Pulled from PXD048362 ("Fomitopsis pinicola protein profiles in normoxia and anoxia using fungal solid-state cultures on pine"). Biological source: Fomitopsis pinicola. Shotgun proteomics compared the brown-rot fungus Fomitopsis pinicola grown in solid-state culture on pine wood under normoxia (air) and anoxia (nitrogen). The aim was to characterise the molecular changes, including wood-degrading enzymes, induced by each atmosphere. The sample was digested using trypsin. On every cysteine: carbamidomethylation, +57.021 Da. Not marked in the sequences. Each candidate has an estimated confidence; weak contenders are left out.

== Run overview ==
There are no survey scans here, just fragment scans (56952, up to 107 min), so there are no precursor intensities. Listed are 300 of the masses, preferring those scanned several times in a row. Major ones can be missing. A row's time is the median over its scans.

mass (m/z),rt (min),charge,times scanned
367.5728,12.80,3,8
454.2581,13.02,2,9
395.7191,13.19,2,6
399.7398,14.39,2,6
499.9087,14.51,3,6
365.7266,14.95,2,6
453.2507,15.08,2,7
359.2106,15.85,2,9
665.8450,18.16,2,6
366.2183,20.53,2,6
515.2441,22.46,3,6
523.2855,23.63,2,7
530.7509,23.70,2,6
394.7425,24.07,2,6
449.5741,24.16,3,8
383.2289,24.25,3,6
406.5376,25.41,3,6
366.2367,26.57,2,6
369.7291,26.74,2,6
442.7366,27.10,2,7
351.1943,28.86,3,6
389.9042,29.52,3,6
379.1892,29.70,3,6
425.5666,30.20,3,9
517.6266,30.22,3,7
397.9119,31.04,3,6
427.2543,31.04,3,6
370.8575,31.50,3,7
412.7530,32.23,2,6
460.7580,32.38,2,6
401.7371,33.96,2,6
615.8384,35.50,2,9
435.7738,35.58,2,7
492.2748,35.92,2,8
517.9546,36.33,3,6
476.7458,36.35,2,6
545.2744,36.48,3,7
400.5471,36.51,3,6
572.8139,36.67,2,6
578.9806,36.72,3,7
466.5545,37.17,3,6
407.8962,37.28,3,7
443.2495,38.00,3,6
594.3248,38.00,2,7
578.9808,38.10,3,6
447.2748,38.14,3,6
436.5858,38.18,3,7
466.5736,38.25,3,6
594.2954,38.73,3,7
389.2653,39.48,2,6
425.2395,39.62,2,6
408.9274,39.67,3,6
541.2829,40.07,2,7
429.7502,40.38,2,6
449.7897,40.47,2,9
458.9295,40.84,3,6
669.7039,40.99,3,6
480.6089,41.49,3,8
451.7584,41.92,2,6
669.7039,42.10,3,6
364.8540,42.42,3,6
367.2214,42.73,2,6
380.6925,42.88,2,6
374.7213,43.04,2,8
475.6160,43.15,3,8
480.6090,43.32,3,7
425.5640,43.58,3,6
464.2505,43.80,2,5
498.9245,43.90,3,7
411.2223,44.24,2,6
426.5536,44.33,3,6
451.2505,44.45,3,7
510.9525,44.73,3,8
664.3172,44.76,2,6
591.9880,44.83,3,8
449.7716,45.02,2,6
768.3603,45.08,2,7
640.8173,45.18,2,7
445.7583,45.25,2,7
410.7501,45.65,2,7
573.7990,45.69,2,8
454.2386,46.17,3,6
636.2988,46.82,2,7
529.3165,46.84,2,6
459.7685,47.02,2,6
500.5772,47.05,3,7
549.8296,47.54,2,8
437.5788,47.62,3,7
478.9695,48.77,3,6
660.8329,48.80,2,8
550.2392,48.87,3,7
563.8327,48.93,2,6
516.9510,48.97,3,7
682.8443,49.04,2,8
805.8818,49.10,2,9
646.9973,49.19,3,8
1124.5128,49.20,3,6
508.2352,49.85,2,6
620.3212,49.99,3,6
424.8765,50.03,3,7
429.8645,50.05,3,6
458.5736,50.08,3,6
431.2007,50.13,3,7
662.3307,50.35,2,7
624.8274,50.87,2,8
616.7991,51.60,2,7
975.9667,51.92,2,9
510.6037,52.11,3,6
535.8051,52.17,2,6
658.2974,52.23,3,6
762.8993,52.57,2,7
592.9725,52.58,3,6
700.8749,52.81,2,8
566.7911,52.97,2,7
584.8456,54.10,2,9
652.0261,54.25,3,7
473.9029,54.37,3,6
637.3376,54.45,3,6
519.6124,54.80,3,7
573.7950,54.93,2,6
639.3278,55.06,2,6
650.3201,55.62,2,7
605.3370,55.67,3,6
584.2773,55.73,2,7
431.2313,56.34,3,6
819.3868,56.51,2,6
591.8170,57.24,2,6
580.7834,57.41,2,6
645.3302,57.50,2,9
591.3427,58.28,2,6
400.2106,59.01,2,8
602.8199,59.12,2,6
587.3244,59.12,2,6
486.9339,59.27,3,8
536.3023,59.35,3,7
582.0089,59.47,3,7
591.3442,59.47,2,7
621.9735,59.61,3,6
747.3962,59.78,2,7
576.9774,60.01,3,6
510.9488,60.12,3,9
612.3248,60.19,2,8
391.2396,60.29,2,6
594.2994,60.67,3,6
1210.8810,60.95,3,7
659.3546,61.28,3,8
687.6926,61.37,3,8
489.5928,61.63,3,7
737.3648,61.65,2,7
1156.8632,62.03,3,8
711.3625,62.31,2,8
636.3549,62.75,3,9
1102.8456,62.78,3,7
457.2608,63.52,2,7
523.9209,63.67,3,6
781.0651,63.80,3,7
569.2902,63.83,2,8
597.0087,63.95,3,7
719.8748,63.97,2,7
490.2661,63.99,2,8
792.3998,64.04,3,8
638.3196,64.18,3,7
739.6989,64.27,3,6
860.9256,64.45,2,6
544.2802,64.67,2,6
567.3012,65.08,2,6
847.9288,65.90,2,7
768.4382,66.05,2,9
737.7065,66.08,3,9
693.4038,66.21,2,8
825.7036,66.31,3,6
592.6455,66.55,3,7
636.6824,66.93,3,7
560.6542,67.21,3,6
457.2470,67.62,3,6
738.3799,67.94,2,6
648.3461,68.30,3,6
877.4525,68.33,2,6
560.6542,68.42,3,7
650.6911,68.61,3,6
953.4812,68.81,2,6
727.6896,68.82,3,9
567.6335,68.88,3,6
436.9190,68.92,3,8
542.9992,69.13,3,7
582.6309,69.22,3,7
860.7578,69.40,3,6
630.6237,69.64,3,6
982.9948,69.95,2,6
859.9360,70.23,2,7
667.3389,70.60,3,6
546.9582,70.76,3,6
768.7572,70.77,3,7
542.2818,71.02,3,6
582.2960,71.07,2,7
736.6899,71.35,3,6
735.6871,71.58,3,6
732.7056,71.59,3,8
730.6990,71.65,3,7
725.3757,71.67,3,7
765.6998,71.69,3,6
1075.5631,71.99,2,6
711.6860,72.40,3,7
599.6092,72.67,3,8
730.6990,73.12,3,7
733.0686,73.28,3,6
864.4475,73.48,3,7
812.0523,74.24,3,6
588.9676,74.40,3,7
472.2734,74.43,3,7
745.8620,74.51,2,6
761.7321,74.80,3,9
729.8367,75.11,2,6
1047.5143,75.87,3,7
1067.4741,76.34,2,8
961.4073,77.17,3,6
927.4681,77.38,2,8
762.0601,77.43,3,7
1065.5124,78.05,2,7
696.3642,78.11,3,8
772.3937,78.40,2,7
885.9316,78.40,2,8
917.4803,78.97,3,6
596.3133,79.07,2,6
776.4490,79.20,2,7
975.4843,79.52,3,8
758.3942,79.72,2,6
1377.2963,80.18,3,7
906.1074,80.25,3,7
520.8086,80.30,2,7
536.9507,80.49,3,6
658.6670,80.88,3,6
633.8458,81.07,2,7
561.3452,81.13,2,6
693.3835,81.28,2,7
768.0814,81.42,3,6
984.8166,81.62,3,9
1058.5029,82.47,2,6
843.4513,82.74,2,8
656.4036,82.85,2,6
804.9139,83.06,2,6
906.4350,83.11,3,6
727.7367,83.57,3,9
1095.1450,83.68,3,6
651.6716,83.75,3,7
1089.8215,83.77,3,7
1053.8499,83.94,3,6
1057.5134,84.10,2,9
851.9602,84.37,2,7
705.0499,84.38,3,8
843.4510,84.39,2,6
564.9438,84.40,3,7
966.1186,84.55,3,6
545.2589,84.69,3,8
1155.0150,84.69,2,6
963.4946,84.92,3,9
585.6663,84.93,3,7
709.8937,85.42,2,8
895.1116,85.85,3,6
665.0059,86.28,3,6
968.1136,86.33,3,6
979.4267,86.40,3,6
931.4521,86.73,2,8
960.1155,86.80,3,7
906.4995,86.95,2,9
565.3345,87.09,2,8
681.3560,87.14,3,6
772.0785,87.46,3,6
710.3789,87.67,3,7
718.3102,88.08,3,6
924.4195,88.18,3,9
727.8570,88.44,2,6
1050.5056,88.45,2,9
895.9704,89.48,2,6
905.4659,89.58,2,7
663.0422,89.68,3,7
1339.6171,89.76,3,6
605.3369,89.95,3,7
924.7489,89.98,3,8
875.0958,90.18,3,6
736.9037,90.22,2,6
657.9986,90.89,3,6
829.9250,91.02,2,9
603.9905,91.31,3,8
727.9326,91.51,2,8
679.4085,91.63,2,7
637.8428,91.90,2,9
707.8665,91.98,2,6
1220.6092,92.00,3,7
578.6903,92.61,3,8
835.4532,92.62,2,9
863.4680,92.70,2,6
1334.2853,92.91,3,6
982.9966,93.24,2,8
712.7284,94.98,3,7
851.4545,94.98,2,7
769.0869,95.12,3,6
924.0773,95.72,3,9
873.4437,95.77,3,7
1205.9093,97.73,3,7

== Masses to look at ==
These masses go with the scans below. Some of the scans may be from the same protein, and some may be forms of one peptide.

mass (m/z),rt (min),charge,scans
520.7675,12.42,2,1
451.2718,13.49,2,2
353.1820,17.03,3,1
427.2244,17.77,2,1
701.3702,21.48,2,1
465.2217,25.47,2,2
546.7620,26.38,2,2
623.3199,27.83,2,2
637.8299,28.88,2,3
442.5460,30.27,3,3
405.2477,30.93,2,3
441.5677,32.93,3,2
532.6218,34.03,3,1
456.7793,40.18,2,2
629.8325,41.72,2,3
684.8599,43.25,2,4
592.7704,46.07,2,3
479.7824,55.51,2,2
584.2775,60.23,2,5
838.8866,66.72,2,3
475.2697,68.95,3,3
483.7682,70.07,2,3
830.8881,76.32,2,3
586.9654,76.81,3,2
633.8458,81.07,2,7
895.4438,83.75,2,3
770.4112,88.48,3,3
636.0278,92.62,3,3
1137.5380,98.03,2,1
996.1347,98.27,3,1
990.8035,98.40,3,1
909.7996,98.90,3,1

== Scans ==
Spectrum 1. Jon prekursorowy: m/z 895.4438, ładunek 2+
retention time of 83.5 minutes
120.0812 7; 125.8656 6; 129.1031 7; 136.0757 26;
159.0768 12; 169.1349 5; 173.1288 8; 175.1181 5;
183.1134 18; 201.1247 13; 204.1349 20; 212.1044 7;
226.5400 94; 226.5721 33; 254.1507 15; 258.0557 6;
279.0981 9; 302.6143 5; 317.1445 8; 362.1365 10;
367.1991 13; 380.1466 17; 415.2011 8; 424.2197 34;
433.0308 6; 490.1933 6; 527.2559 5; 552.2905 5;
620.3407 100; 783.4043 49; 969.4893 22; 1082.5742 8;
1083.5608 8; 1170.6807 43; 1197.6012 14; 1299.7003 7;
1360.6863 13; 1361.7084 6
Best candidate: LSAGTYDLWYPVGYGK
Est. probability: 99%
From: Beta-mannosidase B (FOMPIDRAFT_49536, S8EJV5, Fomitopsis schrenkii)
Fragment annotation: {"204.1349": "y2", "367.1991": "y3", "424.2197": "y4", "620.3407": "y6", "783.4043": "y7", "969.4893": "y8", "1082.5742": "y9", "1197.6012": "y10", "201.1247": "b2", "129.1031": "y1-H2O", "183.1134": "b2-H2O", "254.1507": "b3-H2O", "173.1288": "a2", "159.0768": "internal SA", "279.0981": "internal YD", "317.1445": "internal SAGT", "362.1365": "internal TYD-H2O", "380.1466": "internal TYD", "415.2011": "internal DLW", "136.0757": "immonium Y"}

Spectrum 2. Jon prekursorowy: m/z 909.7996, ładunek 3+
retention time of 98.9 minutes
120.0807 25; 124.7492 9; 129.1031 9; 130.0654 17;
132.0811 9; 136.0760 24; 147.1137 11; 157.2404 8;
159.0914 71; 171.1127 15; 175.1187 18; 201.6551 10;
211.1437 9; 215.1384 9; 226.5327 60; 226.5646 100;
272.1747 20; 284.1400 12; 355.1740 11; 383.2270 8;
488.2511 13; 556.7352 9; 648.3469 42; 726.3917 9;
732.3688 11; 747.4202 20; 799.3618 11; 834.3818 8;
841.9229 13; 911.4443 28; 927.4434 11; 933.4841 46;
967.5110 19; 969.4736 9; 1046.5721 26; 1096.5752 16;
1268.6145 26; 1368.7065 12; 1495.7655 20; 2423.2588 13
Best candidate: IPDPFVGLQEGDVQWIGEVPWAFK
Est. probability: 90%
From: Beta-mannosidase B (FOMPIDRAFT_49536, S8EJV5, Fomitopsis schrenkii)
Fragment annotation: {"147.1137": "y1", "648.3469": "y5", "747.4202": "y6", "933.4841": "y8", "1046.5721": "y9", "211.1437": "b2", "726.3917": "b7", "967.5110": "b9", "1096.5752": "b10", "1268.6145": "b12", "1495.7655": "b14", "129.1031": "y1-H2O", "171.1127": "internal GL", "284.1400": "internal PW", "120.0807": "immonium F", "159.0914": "immonium W"}

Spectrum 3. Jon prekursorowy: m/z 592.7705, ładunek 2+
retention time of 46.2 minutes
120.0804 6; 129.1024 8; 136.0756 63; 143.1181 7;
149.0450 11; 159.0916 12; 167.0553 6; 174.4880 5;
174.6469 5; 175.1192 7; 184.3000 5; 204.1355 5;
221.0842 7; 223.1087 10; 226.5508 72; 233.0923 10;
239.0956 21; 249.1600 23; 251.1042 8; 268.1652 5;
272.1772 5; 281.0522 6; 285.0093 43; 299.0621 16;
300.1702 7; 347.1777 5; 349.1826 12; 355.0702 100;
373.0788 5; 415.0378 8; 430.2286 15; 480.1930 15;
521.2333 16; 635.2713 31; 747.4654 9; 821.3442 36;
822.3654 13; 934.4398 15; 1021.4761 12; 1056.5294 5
Best candidate: YSLWNGDSSR
Est. probability: 99%
From: Beta-mannosidase B (FOMPIDRAFT_49536, S8EJV5, Fomitopsis schrenkii)
Fragment annotation: {"175.1192": "y1", "349.1826": "y3", "521.2333": "y5", "635.2713": "y6", "821.3442": "y7", "934.4398": "y8", "1021.4761": "y9", "251.1042": "b2", "233.0923": "b2-H2O", "223.1087": "a2", "136.0756": "immonium Y", "159.0916": "immonium W"}

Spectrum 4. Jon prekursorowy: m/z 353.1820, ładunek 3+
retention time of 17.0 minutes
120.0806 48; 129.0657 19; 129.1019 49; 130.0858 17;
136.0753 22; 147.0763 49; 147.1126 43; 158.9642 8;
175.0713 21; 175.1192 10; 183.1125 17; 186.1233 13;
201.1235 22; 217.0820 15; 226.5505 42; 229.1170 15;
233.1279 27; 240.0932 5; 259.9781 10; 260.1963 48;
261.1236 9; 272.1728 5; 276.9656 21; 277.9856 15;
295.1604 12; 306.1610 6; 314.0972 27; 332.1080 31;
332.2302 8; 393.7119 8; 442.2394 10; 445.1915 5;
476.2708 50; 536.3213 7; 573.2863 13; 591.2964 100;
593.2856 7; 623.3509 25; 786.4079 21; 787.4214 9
Best candidate: SSPYSGFGKK
Est. probability: 99%
From: Beta-mannosidase B (FOMPIDRAFT_49536, S8EJV5, Fomitopsis schrenkii)
Fragment annotation: {"147.1126": "y1", "332.2302": "y3", "536.3213": "y5", "623.3509": "y6", "786.4079": "y7", "393.7119": "y7(2+)", "442.2394": "y8(2+)", "295.1604": "y8(3+)", "175.0713": "b2", "129.1019": "y1-H2O", "130.0858": "y1-NH3", "147.0763": "a2", "120.0806": "immonium F", "136.0753": "immonium Y"}

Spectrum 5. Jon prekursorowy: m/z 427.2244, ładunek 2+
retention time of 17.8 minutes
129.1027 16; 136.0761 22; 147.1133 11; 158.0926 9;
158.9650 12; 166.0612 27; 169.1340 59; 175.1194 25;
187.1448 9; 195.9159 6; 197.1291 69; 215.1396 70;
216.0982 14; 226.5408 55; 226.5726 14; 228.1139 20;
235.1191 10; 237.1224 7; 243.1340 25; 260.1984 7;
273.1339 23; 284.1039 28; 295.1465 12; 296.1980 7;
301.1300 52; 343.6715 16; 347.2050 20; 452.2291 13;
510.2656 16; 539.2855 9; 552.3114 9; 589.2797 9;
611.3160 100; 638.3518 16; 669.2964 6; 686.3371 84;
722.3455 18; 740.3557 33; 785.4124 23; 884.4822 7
Best candidate: LETYTAR
Est. probability: 90%
From: Beta-mannosidase B (FOMPIDRAFT_49536, S8EJV5, Fomitopsis schrenkii)
Fragment annotation: {"175.1194": "y1", "347.2050": "y3", "510.2656": "y4", "611.3160": "y5", "740.3557": "y6", "243.1340": "b2", "158.0926": "y1-NH3", "722.3455": "y6-H2O", "215.1396": "a2", "136.0761": "immonium Y"}

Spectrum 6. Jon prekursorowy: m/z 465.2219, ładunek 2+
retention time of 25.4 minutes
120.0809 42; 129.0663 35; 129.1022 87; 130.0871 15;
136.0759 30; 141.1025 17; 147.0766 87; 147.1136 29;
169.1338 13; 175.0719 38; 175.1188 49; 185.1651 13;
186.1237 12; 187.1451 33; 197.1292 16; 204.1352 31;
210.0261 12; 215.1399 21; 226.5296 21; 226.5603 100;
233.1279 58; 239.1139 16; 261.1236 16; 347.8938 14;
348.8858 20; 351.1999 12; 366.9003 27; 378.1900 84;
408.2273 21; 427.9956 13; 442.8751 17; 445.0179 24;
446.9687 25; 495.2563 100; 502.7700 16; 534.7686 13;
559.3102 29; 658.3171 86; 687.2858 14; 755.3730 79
Relative to scan 4, this peptide measures about 128.09 Da lighter. Shared peaks include scan 4's b2 and y1. Shifted by that mass, divided by the ion's charge: scan 4's y3 to 204.1352 (y2 here), y5 to 408.2273 (y4 here), y6 to 495.2563 (y5 here), y7 to 658.3171 (y6 here), y8(2+) to 378.1900 (y7(2+) here).
Best candidate: SSPYSGFGK
Est. probability: 99%
From: Beta-mannosidase B (FOMPIDRAFT_49536, S8EJV5, Fomitopsis schrenkii)
Fragment annotation: {"147.1136": "y1", "204.1352": "y2", "351.1999": "y3", "408.2273": "y4", "495.2563": "y5", "658.3171": "y6", "755.3730": "y7", "378.1900": "y7(2+)", "175.0719": "b2", "129.1022": "y1-H2O", "130.0871": "y1-NH3", "186.1237": "y2-H2O", "147.0766": "a2", "233.1279": "internal PY-CO", "261.1236": "internal PY", "120.0809": "immonium F", "136.0759": "immonium Y"}

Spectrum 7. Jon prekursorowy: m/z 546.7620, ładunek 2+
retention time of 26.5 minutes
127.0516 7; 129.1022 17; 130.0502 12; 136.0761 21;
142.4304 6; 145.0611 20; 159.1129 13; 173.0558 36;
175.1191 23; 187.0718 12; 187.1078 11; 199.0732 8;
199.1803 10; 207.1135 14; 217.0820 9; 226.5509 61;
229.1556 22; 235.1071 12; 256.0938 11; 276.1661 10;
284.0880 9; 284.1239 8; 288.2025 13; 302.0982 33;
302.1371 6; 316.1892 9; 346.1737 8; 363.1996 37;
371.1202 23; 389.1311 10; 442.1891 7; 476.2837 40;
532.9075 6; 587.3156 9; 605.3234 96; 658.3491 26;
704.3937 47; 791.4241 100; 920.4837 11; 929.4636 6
Best candidate: DGESVELSTR
Est. probability: 99%
From: Beta-mannosidase B (FOMPIDRAFT_49536, S8EJV5, Fomitopsis schrenkii)
Fragment annotation: {"175.1191": "y1", "276.1661": "y2", "363.1996": "y3", "476.2837": "y4", "605.3234": "y5", "704.3937": "y6", "791.4241": "y7", "173.0558": "b2", "302.0982": "b3", "389.1311": "b4", "346.1737": "y3-NH3", "587.3156": "y5-H2O", "284.0880": "b3-H2O", "371.1202": "b4-H2O", "145.0611": "a2", "159.1129": "internal SV-CO", "187.0718": "internal GE", "187.1078": "internal SV", "199.0732": "internal ES-H2O", "217.0820": "internal ES"}

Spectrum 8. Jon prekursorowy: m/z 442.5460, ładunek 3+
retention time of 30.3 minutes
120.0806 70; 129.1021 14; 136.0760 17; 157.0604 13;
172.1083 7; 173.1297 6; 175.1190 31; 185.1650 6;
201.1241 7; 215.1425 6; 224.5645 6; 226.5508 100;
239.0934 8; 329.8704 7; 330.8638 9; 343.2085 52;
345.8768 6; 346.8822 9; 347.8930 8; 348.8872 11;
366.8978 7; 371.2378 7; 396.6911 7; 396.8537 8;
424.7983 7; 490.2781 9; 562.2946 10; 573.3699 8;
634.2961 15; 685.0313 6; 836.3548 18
Best candidate: SDFRDTNFPAR
Est. probability: 90%
From: Beta-mannosidase B (FOMPIDRAFT_49536, S8EJV5, Fomitopsis schrenkii)
Fragment annotation: {"175.1190": "y1", "343.2085": "y3", "172.1083": "y3(2+)", "490.2781": "y4", "836.3548": "b7", "120.0806": "immonium F"}

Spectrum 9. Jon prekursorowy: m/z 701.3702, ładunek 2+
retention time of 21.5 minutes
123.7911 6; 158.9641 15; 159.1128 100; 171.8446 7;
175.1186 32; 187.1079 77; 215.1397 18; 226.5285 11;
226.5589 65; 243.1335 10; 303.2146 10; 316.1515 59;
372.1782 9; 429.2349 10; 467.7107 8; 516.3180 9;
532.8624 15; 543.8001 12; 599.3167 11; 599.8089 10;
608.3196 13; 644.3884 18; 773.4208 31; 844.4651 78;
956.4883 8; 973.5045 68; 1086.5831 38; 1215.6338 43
Best candidate: SVELEAEQNVKR
Est. probability: 99%
From: Beta-mannosidase B (FOMPIDRAFT_49536, S8EJV5, Fomitopsis schrenkii)
Fragment annotation: {"175.1186": "y1", "303.2146": "y2", "516.3180": "y4", "644.3884": "y5", "773.4208": "y6", "844.4651": "y7", "973.5045": "y8", "1086.5831": "y9", "543.8001": "y9(2+)", "1215.6338": "y10", "608.3196": "y10(2+)", "187.1079": "b2", "316.1515": "b3", "429.2349": "b4", "956.4883": "y8-NH3", "599.3167": "y10-H2O(2+)", "599.8089": "y10-NH3(2+)", "159.1128": "a2", "215.1397": "internal EL-CO", "243.1335": "internal EL", "372.1782": "internal ELE"}

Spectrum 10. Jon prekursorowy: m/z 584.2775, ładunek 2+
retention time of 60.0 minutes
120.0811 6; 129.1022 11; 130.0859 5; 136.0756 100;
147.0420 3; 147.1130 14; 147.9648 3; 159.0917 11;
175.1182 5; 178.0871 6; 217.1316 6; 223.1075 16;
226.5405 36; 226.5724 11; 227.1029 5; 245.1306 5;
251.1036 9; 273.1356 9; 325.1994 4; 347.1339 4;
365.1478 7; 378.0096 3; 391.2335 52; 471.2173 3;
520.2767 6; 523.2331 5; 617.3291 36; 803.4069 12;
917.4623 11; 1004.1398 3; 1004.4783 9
Best candidate: YSNWPEPFK
Est. probability: 99%
From: Beta-mannosidase B (FOMPIDRAFT_49536, S8EJV5, Fomitopsis schrenkii)
Fragment annotation: {"147.1130": "y1", "391.2335": "y3", "520.2767": "y4", "617.3291": "y5", "803.4069": "y6", "917.4623": "y7", "1004.4783": "y8", "251.1036": "b2", "365.1478": "b3", "129.1022": "y1-H2O", "130.0859": "y1-NH3", "347.1339": "b3-H2O", "223.1075": "a2", "217.1316": "internal PF-CO", "227.1029": "internal PE", "245.1306": "internal PF", "120.0811": "immonium F", "136.0756": "immonium Y", "159.0917": "immonium W"}

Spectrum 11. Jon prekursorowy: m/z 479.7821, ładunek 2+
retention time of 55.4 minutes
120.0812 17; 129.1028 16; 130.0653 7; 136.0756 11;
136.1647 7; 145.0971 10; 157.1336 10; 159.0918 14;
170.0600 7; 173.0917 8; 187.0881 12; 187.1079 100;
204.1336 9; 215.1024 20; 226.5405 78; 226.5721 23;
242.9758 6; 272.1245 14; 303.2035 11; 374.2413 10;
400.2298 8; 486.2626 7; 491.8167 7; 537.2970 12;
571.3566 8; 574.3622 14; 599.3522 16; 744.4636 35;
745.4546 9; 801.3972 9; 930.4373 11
Best candidate: DVGLSIAVGK
Est. probability: 99%
From: Beta-mannosidase B (FOMPIDRAFT_49536, S8EJV5, Fomitopsis schrenkii)
Fragment annotation: {"204.1336": "y2", "303.2035": "y3", "374.2413": "y4", "574.3622": "y6", "744.4636": "y8", "215.1024": "b2", "272.1245": "b3", "129.1028": "y1-H2O", "187.1079": "a2"}

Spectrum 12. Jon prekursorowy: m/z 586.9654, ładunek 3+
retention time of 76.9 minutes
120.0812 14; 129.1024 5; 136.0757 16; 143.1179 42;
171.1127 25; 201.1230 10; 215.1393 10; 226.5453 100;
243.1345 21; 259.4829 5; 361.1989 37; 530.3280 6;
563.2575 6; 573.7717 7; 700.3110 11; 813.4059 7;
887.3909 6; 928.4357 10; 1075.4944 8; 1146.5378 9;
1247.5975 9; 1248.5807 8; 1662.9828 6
Best candidate: AVLEVTAFDLHSDWR
Est. probability: 99%
From: Beta-mannosidase B (FOMPIDRAFT_49536, S8EJV5, Fomitopsis schrenkii)
Fragment annotation: {"361.1989": "y2", "563.2575": "y4", "700.3110": "y5", "813.4059": "y6", "928.4357": "y7", "1075.4944": "y8", "1146.5378": "y9", "573.7717": "y9(2+)", "1247.5975": "y10", "171.1127": "b2", "143.1179": "a2", "201.1230": "internal VT", "215.1393": "internal LE-CO", "243.1345": "internal LE", "120.0812": "immonium F"}

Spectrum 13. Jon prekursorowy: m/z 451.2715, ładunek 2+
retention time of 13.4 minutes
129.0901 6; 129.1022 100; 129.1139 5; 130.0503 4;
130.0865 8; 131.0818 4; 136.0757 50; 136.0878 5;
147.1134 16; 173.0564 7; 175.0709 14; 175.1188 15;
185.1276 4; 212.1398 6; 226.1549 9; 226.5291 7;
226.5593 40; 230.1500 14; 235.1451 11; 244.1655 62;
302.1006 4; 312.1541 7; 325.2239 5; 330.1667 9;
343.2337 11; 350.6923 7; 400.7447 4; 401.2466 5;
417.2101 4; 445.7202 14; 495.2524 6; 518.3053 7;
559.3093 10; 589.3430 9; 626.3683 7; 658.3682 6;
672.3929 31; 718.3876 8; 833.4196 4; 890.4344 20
Best candidate: TKLSEVPK
Est. probability: 99%
From: Beta-mannosidase B (FOMPIDRAFT_49536, S8EJV5, Fomitopsis schrenkii)
Fragment annotation: {"147.1134": "y1", "244.1655": "y2", "672.3929": "y6", "400.7447": "y7(2+)", "230.1500": "b2", "343.2337": "b3", "559.3093": "b5", "129.1022": "y1-H2O", "130.0865": "y1-NH3", "226.1549": "y2-H2O", "212.1398": "b2-H2O", "325.2239": "b3-H2O", "312.1541": "internal LSE-H2O", "330.1667": "internal LSE"}

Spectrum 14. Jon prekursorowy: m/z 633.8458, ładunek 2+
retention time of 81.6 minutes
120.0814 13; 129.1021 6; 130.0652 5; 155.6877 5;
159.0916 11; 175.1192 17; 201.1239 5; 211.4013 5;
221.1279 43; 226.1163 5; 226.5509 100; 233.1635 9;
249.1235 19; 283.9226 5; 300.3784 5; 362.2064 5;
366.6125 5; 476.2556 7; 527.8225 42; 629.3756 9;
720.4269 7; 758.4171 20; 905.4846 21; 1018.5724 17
Best candidate: TFLFEINNIR
Est. probability: 99%
From: Beta-mannosidase B (FOMPIDRAFT_49536, S8EJV5, Fomitopsis schrenkii)
Fragment annotation: {"175.1192": "y1", "629.3756": "y5", "758.4171": "y6", "905.4846": "y7", "1018.5724": "y8", "249.1235": "b2", "362.2064": "b3", "221.1279": "a2", "120.0814": "immonium F"}

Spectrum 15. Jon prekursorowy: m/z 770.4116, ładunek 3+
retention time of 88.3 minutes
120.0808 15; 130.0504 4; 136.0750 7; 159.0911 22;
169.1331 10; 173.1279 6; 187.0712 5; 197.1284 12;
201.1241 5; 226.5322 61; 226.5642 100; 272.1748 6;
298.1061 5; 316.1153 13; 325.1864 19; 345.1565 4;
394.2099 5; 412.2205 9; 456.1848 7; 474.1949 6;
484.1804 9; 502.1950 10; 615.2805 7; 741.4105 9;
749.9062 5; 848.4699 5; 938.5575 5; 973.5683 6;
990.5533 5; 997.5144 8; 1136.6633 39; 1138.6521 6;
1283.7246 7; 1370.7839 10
Best candidate: EGEWIPVQSFPTTVHVELLK
Est. probability: 90%
From: Beta-mannosidase B (FOMPIDRAFT_49536, S8EJV5, Fomitopsis schrenkii)
Fragment annotation: {"938.5575": "y8", "1136.6633": "y10", "1283.7246": "y11", "1370.7839": "y12", "749.9062": "y13(2+)", "187.0712": "b2", "316.1153": "b3", "502.1950": "b4", "615.2805": "b5", "741.4105": "y13-NH3(2+)", "298.1061": "b3-H2O", "484.1804": "b4-H2O", "474.1949": "a4", "325.1864": "internal PVQ", "412.2205": "internal PVQS", "120.0808": "immonium F", "159.0911": "immonium W"}

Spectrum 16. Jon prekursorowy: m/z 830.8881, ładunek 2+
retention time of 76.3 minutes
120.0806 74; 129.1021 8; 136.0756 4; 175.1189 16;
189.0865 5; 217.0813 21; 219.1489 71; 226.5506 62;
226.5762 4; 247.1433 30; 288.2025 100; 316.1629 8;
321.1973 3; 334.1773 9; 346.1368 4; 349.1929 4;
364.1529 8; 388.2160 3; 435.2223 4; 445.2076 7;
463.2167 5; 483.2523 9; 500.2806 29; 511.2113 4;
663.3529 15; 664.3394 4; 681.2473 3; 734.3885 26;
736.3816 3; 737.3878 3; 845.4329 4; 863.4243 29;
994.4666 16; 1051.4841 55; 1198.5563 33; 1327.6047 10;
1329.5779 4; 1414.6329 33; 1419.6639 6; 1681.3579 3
Best candidate: FVSEFGMEAYPDIR
Est. probability: 99%
From: Beta-mannosidase B (FOMPIDRAFT_49536, S8EJV5, Fomitopsis schrenkii)
Fragment annotation: {"175.1189": "y1", "288.2025": "y2", "500.2806": "y4", "663.3529": "y5", "734.3885": "y6", "863.4243": "y7", "994.4666": "y8", "1051.4841": "y9", "1198.5563": "y10", "1327.6047": "y11", "1414.6329": "y12", "247.1433": "b2", "334.1773": "b3", "463.2167": "b4", "483.2523": "y4-NH3", "316.1629": "b3-H2O", "445.2076": "b4-H2O", "219.1489": "a2", "435.2223": "a4", "189.0865": "internal SE-CO", "217.0813": "internal SE", "346.1368": "internal SEF-H2O", "364.1529": "internal SEF", "120.0806": "immonium F", "136.0756": "immonium Y"}

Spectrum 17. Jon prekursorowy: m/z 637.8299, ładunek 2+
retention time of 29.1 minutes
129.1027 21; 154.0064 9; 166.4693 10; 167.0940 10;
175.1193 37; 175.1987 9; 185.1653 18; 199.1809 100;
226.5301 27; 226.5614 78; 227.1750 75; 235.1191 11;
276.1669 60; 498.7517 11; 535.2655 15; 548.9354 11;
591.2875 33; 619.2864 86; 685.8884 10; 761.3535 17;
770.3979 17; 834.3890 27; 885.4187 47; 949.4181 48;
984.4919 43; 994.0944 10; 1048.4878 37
Best candidate: LLVDGNQNM(ox)VR
Est. probability: 99%
From: Beta-mannosidase B (FOMPIDRAFT_49536, S8EJV5, Fomitopsis schrenkii)
Fragment annotation: {"175.1193": "y1", "535.2655": "y4", "834.3890": "y7", "949.4181": "y8", "1048.4878": "y9", "227.1750": "b2", "885.4187": "y8-CH4SO", "984.4919": "y9-CH4SO", "199.1809": "a2"}

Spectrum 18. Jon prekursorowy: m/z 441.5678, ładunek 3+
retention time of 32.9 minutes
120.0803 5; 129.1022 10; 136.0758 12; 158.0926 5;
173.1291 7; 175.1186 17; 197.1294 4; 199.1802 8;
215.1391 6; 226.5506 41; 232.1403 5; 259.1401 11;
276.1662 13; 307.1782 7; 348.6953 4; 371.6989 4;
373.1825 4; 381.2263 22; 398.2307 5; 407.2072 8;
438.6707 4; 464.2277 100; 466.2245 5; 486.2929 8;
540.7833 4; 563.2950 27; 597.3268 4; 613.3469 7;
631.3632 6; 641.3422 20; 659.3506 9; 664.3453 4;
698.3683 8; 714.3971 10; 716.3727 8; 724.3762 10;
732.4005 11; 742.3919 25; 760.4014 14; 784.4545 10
Best candidate: ELRPYTVGMTR
Est. probability: 99%
From: Beta-mannosidase B (FOMPIDRAFT_49536, S8EJV5, Fomitopsis schrenkii)
Fragment annotation: {"175.1186": "y1", "276.1662": "y2", "407.2072": "y3", "464.2277": "y4", "563.2950": "y5", "664.3453": "y6", "540.7833": "y9(2+)", "597.3268": "y10(2+)", "659.3506": "b5", "760.4014": "b6", "158.0926": "y1-NH3", "259.1401": "y2-NH3", "381.2263": "b3-H2O", "641.3422": "b5-H2O", "742.3919": "b6-H2O", "371.6989": "b6-H2O(2+)", "215.1391": "a2", "732.4005": "a6", "136.0758": "immonium Y"}

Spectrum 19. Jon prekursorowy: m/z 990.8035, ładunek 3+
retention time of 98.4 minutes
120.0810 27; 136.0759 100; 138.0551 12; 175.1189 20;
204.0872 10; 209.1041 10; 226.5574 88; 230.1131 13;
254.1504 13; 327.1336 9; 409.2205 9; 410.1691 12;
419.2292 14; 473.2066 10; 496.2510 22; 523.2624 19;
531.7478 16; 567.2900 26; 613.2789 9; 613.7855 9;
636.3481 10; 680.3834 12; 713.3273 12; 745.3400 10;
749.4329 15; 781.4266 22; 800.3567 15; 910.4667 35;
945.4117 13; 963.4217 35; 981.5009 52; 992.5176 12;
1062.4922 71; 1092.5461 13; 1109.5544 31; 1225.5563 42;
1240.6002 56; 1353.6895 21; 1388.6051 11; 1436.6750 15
Best candidate: HAFDIESYVYYTQIMQAETLASAYR
Est. probability: 99%
From: Beta-mannosidase B (FOMPIDRAFT_49536, S8EJV5, Fomitopsis schrenkii)
Fragment annotation: {"175.1189": "y1", "409.2205": "y3", "496.2510": "y4", "567.2900": "y5", "680.3834": "y6", "781.4266": "y7", "910.4667": "y8", "981.5009": "y9", "1109.5544": "y10", "1240.6002": "y11", "1353.6895": "y12", "209.1041": "b2", "713.3273": "b6", "800.3567": "b7", "963.4217": "b8", "1062.4922": "b9", "531.7478": "b9(2+)", "1225.5563": "b10", "613.2789": "b10(2+)", "1388.6051": "b11", "745.3400": "b12(2+)", "1092.5461": "y10-NH3", "945.4117": "b8-H2O", "473.2066": "b8-H2O(2+)", "230.1131": "internal TQ", "327.1336": "internal YY", "120.0810": "immonium F", "136.0759": "immonium Y", "613.7855": "b10(2+)+i"}

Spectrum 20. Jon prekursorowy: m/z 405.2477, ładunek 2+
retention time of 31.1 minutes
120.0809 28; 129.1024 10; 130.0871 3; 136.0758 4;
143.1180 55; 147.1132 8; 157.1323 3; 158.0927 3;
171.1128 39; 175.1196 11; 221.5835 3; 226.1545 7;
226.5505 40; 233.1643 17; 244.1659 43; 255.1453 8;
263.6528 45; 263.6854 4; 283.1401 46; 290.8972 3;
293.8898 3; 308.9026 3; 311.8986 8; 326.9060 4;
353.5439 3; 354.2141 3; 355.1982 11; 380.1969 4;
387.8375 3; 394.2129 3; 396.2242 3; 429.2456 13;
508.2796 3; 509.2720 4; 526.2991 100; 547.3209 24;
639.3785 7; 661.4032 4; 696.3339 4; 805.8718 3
Best candidate: GLLPGQPK
Est. probability: 99%
From: Beta-mannosidase B (FOMPIDRAFT_49536, S8EJV5, Fomitopsis schrenkii)
Fragment annotation: {"147.1132": "y1", "244.1659": "y2", "429.2456": "y4", "526.2991": "y5", "263.6528": "y5(2+)", "639.3785": "y6", "171.1128": "b2", "129.1024": "y1-H2O", "130.0871": "y1-NH3", "226.1545": "y2-H2O", "354.2141": "y3-H2O", "355.1982": "y3-NH3", "509.2720": "y5-NH3", "143.1180": "a2", "283.1401": "internal PGQ", "396.2242": "internal LPGQ"}

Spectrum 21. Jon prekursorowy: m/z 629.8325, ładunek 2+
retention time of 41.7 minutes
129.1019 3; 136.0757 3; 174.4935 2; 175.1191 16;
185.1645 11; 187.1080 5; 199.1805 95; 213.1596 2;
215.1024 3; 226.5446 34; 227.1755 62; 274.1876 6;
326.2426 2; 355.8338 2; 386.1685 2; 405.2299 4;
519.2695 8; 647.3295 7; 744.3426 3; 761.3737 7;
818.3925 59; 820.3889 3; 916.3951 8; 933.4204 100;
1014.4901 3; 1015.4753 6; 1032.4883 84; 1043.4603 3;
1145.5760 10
Compared with scan 17, this peptide measures about 15.99 Da lighter. The peaks in common include that scan's b2 and y1. Shifted by that mass: scan 17's y4 to 519.2695, y7 to 818.3925, y8 to 933.4204, y9 to 1032.4883.
Best candidate: LLVDGNQNMVR
Est. probability: 99%
From: Beta-mannosidase B (FOMPIDRAFT_49536, S8EJV5, Fomitopsis schrenkii)
Fragment annotation: {"175.1191": "y1", "274.1876": "y2", "405.2299": "y3", "519.2695": "y4", "647.3295": "y5", "761.3737": "y6", "818.3925": "y7", "933.4204": "y8", "1032.4883": "y9", "1145.5760": "y10", "227.1755": "b2", "326.2426": "b3", "744.3426": "y6-NH3", "916.3951": "y8-NH3", "199.1805": "a2", "185.1645": "internal LV-CO", "187.1080": "internal VD-CO", "213.1596": "internal LV", "215.1024": "internal VD", "386.1685": "internal VDGN"}

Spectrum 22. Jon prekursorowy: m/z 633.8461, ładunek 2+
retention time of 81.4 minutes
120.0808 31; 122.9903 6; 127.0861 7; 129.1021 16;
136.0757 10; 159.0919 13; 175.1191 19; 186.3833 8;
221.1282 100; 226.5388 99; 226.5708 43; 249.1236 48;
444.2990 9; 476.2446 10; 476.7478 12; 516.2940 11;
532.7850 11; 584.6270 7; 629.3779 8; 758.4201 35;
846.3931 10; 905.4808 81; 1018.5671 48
The same precursor as scan 14 and at about the same time. Shared peaks include that scan's b2, y1, y5, y6, y7 and y8.
Best candidate: TFLFEINNIR
Est. probability: 99%
From: Beta-mannosidase B (FOMPIDRAFT_49536, S8EJV5, Fomitopsis schrenkii)
Fragment annotation: {"175.1191": "y1", "516.2940": "y4", "629.3779": "y5", "758.4201": "y6", "905.4808": "y7", "1018.5671": "y8", "249.1236": "b2", "221.1282": "a2", "120.0808": "immonium F"}

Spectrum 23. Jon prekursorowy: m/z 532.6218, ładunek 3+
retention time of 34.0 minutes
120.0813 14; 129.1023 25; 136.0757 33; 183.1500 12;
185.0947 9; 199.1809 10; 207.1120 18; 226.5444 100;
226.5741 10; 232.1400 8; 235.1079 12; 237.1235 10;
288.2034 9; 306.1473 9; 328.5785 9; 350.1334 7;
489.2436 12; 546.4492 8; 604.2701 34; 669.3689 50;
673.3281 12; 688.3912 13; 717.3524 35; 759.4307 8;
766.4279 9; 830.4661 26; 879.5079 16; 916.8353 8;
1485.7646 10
Best candidate: ARVVQDPLIDQEGR
Est. probability: 90%
From: Beta-mannosidase B (FOMPIDRAFT_49536, S8EJV5, Fomitopsis schrenkii)
Fragment annotation: {"232.1400": "y2", "489.2436": "y4", "604.2701": "y5", "717.3524": "y6", "669.3689": "b6", "766.4279": "b7", "879.5079": "b8"}

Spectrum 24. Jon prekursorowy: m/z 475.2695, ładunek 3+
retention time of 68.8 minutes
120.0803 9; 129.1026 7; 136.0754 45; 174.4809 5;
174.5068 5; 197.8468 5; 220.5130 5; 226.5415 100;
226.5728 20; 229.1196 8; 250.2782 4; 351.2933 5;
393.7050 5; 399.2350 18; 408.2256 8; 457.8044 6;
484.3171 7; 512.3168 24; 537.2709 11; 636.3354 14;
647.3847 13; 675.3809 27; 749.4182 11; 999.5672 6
Best candidate: RLELYLVENFK
Est. probability: 99%
From: Beta-mannosidase B (FOMPIDRAFT_49536, S8EJV5, Fomitopsis schrenkii)
Fragment annotation: {"408.2256": "y3", "537.2709": "y4", "636.3354": "y5", "749.4182": "y6", "399.2350": "b3", "512.3168": "b4", "675.3809": "b5", "129.1026": "y1-H2O", "647.3847": "a5", "229.1196": "internal VE", "120.0803": "immonium F", "136.0754": "immonium Y"}

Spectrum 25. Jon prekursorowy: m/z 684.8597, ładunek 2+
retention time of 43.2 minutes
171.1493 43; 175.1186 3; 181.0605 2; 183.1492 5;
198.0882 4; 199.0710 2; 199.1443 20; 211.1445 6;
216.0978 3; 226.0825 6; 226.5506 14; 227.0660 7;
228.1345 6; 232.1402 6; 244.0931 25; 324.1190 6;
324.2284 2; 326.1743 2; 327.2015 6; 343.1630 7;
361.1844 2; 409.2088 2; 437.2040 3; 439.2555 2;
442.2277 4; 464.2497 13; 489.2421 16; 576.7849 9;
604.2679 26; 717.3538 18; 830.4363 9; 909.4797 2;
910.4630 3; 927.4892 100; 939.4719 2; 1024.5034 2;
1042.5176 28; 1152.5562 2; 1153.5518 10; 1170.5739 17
Against scan 23, the neutral mass is about 227.14 Da lighter. The peaks in common include scan 23's y2, y4, y5 and y6. Moved by the same mass: that scan's b6 to 442.2277 (b4 here).
Best candidate: VVQDPLIDQEGR
Est. probability: 99%
From: Beta-mannosidase B (FOMPIDRAFT_49536, S8EJV5, Fomitopsis schrenkii)
Fragment annotation: {"175.1186": "y1", "232.1402": "y2", "361.1844": "y3", "489.2421": "y4", "604.2679": "y5", "717.3538": "y6", "830.4363": "y7", "927.4892": "y8", "464.2497": "y8(2+)", "1042.5176": "y9", "1170.5739": "y10", "199.1443": "b2", "327.2015": "b3", "442.2277": "b4", "909.4797": "y8-H2O", "910.4630": "y8-NH3", "1024.5034": "y9-H2O", "1152.5562": "y10-H2O", "1153.5518": "y10-NH3", "576.7849": "y10-H2O(2+)", "171.1493": "a2", "183.1492": "internal PL-CO", "211.1445": "internal PL", "216.0978": "internal QD-CO", "228.1345": "internal VQ", "244.0931": "internal QD", "324.2284": "internal PLI", "343.1630": "internal VQD", "439.2555": "internal DPLI"}

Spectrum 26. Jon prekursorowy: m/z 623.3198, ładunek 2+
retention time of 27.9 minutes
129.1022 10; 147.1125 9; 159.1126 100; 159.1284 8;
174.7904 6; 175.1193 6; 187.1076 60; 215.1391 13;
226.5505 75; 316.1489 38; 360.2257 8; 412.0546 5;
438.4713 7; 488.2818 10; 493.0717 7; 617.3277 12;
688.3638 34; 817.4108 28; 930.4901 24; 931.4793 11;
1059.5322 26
Against scan 9, the neutral mass is about 156.10 Da lighter. The peaks in common include that scan's b2 and b3. Moved by the same mass: scan 9's y2 to 147.1125 (y1 here), y4 to 360.2257 (y3 here), y5 to 488.2818 (y4 here), y6 to 617.3277 (y5 here), y7 to 688.3638 (y6 here).
Best candidate: SVELEAEQNVK
Est. probability: 99%
From: Beta-mannosidase B (FOMPIDRAFT_49536, S8EJV5, Fomitopsis schrenkii)
Fragment annotation: {"147.1125": "y1", "360.2257": "y3", "488.2818": "y4", "617.3277": "y5", "688.3638": "y6", "817.4108": "y7", "930.4901": "y8", "1059.5322": "y9", "187.1076": "b2", "316.1489": "b3", "129.1022": "y1-H2O", "159.1126": "a2"}

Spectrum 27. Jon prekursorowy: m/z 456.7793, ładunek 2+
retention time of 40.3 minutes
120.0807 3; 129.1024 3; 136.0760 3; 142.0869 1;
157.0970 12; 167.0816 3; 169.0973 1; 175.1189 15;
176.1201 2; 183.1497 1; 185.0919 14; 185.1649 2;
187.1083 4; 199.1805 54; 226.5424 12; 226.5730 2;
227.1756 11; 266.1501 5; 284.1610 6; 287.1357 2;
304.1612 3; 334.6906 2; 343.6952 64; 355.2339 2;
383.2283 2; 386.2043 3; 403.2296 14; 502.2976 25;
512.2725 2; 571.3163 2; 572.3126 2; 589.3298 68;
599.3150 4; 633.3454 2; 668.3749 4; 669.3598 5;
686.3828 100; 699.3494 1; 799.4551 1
Best candidate: LLPSVVER
Est. probability: 99%
From: Beta-mannosidase B (FOMPIDRAFT_49536, S8EJV5, Fomitopsis schrenkii)
Fragment annotation: {"175.1189": "y1", "304.1612": "y2", "403.2296": "y3", "502.2976": "y4", "589.3298": "y5", "686.3828": "y6", "343.6952": "y6(2+)", "227.1756": "b2", "287.1357": "y2-NH3", "386.2043": "y3-NH3", "571.3163": "y5-H2O", "668.3749": "y6-H2O", "669.3598": "y6-NH3", "334.6906": "y6-H2O(2+)", "199.1805": "a2", "157.0970": "internal PS-CO", "167.0816": "internal PS-H2O", "169.0973": "internal SV-H2O", "185.0919": "internal PS", "187.1083": "internal SV", "266.1501": "internal PSV-H2O", "284.1610": "internal PSV", "383.2283": "internal PSVV", "512.2725": "internal PSVVE", "176.1201": "y1+i"}

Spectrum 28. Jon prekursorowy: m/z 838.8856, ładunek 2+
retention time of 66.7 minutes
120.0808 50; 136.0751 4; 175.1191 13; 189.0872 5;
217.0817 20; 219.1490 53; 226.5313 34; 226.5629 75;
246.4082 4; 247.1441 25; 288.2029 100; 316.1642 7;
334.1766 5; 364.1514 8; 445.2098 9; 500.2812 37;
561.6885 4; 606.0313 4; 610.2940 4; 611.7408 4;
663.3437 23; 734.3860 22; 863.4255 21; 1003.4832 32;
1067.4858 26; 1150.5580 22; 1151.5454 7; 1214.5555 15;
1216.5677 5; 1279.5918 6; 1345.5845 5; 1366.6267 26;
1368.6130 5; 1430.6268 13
Relative to scan 16, the neutral mass is about 15.99 Da heavier. Recurring here: scan 16's b2, b3, y1, y2, y4, y5, y6 and y7. Shifted by that mass: scan 16's y9 to 1067.4858, y10 to 1214.5555, y12 to 1430.6268.
Best candidate: FVSEFGM(ox)EAYPDIR
Est. probability: 99%
From: Beta-mannosidase B (FOMPIDRAFT_49536, S8EJV5, Fomitopsis schrenkii)
Fragment annotation: {"175.1191": "y1", "288.2029": "y2", "500.2812": "y4", "663.3437": "y5", "734.3860": "y6", "863.4255": "y7", "1067.4858": "y9", "1214.5555": "y10", "1430.6268": "y12", "247.1441": "b2", "334.1766": "b3", "610.2940": "b5", "1003.4832": "y9-CH4SO", "1150.5580": "y10-CH4SO", "1279.5918": "y11-CH4SO", "1366.6267": "y12-CH4SO", "316.1642": "b3-H2O", "445.2098": "b4-H2O", "219.1490": "a2", "189.0872": "internal SE-CO", "217.0817": "internal SE", "364.1514": "internal SEF", "120.0808": "immonium F", "136.0751": "immonium Y"}

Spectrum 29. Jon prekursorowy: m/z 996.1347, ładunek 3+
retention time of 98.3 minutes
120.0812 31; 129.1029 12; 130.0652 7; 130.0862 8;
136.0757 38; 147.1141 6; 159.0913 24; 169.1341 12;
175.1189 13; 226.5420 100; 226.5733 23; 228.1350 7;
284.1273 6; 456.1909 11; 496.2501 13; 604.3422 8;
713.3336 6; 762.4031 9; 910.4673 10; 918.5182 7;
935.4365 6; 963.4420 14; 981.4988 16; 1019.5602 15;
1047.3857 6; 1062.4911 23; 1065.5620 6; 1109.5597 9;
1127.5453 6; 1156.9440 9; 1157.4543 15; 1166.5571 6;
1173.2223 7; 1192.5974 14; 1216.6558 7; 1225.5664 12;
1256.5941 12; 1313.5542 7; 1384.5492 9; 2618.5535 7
Against scan 19, this peptide measures about 15.99 Da heavier. The peaks in common include scan 19's b6, b9, b10, y1, y4, y8, y9 and y10. Moved by the same mass: scan 19's y11 to 1256.5941.
Best candidate: HAFDIESYVYYTQIM(ox)QAETLASAYR
Est. probability: 90%
From: Beta-mannosidase B (FOMPIDRAFT_49536, S8EJV5, Fomitopsis schrenkii)
Fragment annotation: {"175.1189": "y1", "496.2501": "y4", "910.4673": "y8", "981.4988": "y9", "1109.5597": "y10", "1256.5941": "y11", "713.3336": "b6", "1062.4911": "b9", "1225.5664": "b10", "1192.5974": "y11-CH4SO", "120.0812": "immonium F", "136.0757": "immonium Y"}

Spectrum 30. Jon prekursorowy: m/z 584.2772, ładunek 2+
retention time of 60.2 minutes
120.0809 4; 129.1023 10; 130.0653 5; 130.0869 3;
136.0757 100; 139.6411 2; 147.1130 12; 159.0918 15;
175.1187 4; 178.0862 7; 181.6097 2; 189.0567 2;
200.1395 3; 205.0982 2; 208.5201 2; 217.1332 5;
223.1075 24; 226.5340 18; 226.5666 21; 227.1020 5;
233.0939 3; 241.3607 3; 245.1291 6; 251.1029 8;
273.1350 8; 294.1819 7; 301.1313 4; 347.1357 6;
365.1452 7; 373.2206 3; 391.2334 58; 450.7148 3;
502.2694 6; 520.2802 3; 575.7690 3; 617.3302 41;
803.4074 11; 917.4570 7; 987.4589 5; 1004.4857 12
Same precursor as scan 10 and at about the same time. Shared peaks include scan 10's b3, y1, y3, y4, y5, y6, y7 and y8.
Best candidate: YSNWPEPFK
Est. probability: 99%
From: Beta-mannosidase B (FOMPIDRAFT_49536, S8EJV5, Fomitopsis schrenkii)
Fragment annotation: {"147.1130": "y1", "294.1819": "y2", "391.2334": "y3", "520.2802": "y4", "617.3302": "y5", "803.4074": "y6", "917.4570": "y7", "1004.4857": "y8", "251.1029": "b2", "365.1452": "b3", "129.1023": "y1-H2O", "130.0869": "y1-NH3", "502.2694": "y4-H2O", "450.7148": "y7-NH3(2+)", "987.4589": "y8-NH3", "233.0939": "b2-H2O", "347.1357": "b3-H2O", "223.1075": "a2", "575.7690": "prec-NH3(2+)", "217.1332": "internal PF-CO", "227.1020": "internal PE", "245.1291": "internal PF", "273.1350": "internal NW-CO", "301.1313": "internal NW", "120.0809": "immonium F", "136.0757": "immonium Y", "159.0918": "immonium W"}

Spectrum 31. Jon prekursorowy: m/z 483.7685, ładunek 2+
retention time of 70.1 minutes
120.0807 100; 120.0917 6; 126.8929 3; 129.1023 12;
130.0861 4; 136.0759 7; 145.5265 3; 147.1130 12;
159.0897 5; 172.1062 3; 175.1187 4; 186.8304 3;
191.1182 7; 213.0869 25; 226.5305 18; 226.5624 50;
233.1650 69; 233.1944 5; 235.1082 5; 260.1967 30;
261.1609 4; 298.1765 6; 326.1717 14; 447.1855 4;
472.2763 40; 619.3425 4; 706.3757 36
Best candidate: FISFPDIK
Est. probability: 99%
From: Beta-mannosidase B (FOMPIDRAFT_49536, S8EJV5, Fomitopsis schrenkii)
Fragment annotation: {"147.1130": "y1", "260.1967": "y2", "472.2763": "y4", "619.3425": "y5", "706.3757": "y6", "261.1609": "b2", "129.1023": "y1-H2O", "130.0861": "y1-NH3", "233.1650": "a2", "213.0869": "internal PD", "235.1082": "internal SF", "326.1717": "internal PDI", "447.1855": "internal SFPD", "120.0807": "immonium F"}

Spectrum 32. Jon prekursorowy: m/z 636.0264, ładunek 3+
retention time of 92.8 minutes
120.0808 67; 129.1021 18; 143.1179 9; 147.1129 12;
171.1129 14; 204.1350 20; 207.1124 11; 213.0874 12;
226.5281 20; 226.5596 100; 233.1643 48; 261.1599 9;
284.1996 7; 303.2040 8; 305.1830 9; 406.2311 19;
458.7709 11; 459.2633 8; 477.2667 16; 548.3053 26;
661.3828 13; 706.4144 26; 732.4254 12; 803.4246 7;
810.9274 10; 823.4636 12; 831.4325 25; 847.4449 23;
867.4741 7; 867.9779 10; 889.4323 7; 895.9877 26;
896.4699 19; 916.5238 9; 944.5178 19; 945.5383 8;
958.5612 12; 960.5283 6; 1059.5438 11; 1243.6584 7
Best candidate: FISFPDIKDVGLSIAVGK
Est. probability: 90%
From: Beta-mannosidase B (FOMPIDRAFT_49536, S8EJV5, Fomitopsis schrenkii)
Fragment annotation: {"147.1129": "y1", "204.1350": "y2", "303.2040": "y3", "958.5612": "y10", "706.4144": "y14(2+)", "823.4636": "y16(2+)", "261.1599": "b2", "129.1021": "y1-H2O", "233.1643": "a2", "120.0808": "immonium F"}
Apparently also in the isolation window: IGLFDREIIDALAATGTK/3 at m/z 635.35, with b2 171.1129, b3 284.1996, y3 305.1830, y4 406.2311, y5 477.2667, y6 548.3053, y8 732.4254, b8 944.5178

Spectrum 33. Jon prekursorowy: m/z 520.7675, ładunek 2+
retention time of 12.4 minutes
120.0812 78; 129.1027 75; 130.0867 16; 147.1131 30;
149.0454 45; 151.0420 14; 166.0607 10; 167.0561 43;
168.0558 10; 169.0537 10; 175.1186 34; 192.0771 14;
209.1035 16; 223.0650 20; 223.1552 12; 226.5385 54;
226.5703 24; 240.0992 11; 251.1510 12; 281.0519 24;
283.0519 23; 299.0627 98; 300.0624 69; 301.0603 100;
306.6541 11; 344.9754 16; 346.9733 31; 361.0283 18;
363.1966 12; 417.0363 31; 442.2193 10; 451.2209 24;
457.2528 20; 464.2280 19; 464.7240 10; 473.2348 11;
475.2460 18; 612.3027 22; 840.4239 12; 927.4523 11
Best candidate: LSDIHYHR
Est. probability: 90%
From: Beta-mannosidase B (FOMPIDRAFT_49536, S8EJV5, Fomitopsis schrenkii)
Fragment annotation: {"175.1186": "y1", "475.2460": "y3", "612.3027": "y4", "306.6541": "y4(2+)", "363.1966": "y5(2+)", "840.4239": "y6", "927.4523": "y7", "464.2280": "y7(2+)"}

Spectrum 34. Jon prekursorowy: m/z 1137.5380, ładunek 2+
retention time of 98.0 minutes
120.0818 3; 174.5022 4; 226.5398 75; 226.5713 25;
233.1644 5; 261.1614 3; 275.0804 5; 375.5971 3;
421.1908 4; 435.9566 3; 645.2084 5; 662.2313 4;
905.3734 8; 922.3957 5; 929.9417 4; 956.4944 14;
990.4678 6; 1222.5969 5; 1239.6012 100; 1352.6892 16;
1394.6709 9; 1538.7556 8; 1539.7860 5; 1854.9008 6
Best candidate: IFCGGSNWIPADSFLTTMTR
Est. probability: 90%
From: Beta-mannosidase B (FOMPIDRAFT_49536, S8EJV5, Fomitopsis schrenkii)
Fragment annotation: {"956.4944": "y8", "1239.6012": "y11", "1352.6892": "y12", "1538.7556": "y13", "261.1614": "b2", "421.1908": "b3", "922.3957": "b8", "1222.5969": "y11-NH3", "905.3734": "b8-NH3", "233.1644": "a2", "275.0804": "internal CGG", "120.0818": "immonium F"}

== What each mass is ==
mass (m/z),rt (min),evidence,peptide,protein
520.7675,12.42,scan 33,LSDIHYHR,Beta-mannosidase B (S8EJV5)
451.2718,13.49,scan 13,TKLSEVPK,Beta-mannosidase B (S8EJV5)
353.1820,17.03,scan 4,SSPYSGFGKK,Beta-mannosidase B (S8EJV5)
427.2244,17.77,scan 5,LETYTAR,Beta-mannosidase B (S8EJV5)
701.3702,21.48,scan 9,SVELEAEQNVKR,Beta-mannosidase B (S8EJV5)
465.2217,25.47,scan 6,SSPYSGFGK,Beta-mannosidase B (S8EJV5)
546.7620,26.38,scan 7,DGESVELSTR,Beta-mannosidase B (S8EJV5)
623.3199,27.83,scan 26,SVELEAEQNVK,Beta-mannosidase B (S8EJV5)
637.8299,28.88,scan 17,LLVDGNQNM(ox)VR,Beta-mannosidase B (S8EJV5)
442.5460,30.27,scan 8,SDFRDTNFPAR,Beta-mannosidase B (S8EJV5)
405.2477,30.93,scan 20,GLLPGQPK,Beta-mannosidase B (S8EJV5)
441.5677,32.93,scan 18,ELRPYTVGMTR,Beta-mannosidase B (S8EJV5)
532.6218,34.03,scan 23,ARVVQDPLIDQEGR,Beta-mannosidase B (S8EJV5)
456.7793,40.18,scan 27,LLPSVVER,Beta-mannosidase B (S8EJV5)
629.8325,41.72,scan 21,LLVDGNQNMVR,Beta-mannosidase B (S8EJV5)
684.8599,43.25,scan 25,VVQDPLIDQEGR,Beta-mannosidase B (S8EJV5)
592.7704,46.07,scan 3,YSLWNGDSSR,Beta-mannosidase B (S8EJV5)
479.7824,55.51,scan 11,DVGLSIAVGK,Beta-mannosidase B (S8EJV5)
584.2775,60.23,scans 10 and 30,YSNWPEPFK,Beta-mannosidase B (S8EJV5)
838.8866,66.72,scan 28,FVSEFGM(ox)EAYPDIR,Beta-mannosidase B (S8EJV5)
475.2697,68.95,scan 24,RLELYLVENFK,Beta-mannosidase B (S8EJV5)
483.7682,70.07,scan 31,FISFPDIK,Beta-mannosidase B (S8EJV5)
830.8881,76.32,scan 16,FVSEFGMEAYPDIR,Beta-mannosidase B (S8EJV5)
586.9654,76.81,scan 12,AVLEVTAFDLHSDWR,Beta-mannosidase B (S8EJV5)
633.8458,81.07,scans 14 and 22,TFLFEINNIR,Beta-mannosidase B (S8EJV5)
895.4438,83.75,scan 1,LSAGTYDLWYPVGYGK,Beta-mannosidase B (S8EJV5)
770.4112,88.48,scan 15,EGEWIPVQSFPTTVHVELLK,Beta-mannosidase B (S8EJV5)
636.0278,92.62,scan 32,FISFPDIKDVGLSIAVGK,Beta-mannosidase B (S8EJV5)
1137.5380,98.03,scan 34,IFCGGSNWIPADSFLTTMTR,Beta-mannosidase B (S8EJV5)
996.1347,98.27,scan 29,HAFDIESYVYYTQIM(ox)QAETLASAYR,Beta-mannosidase B (S8EJV5)
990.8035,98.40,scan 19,HAFDIESYVYYTQIMQAETLASAYR,Beta-mannosidase B (S8EJV5)
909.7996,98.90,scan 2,IPDPFVGLQEGDVQWIGEVPWAFK,Beta-mannosidase B (S8EJV5)

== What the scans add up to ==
- Scans 1, 2, 3, 4, 5, 6, 7, 8, 9, 10, 11, 12, 13, 14, 15, 16, 17, 18, 19, 20, 21, 22, 23, 24, 25, 26, 27, 28, 29, 30, 31, 32, 33 and 34: 29 peptides of Beta-mannosidase B (FOMPIDRAFT_49536, S8EJV5, Fomitopsis schrenkii). These scans cover residues 27-46, 50-73, 154-163, 192-198, 261-276, 306-349, 358-368, 422-433, 467-477, 483-508, 540-553, 585-620, 670-680, 715-729, 749-756, 758-765 and 784-820 of its 872 residues.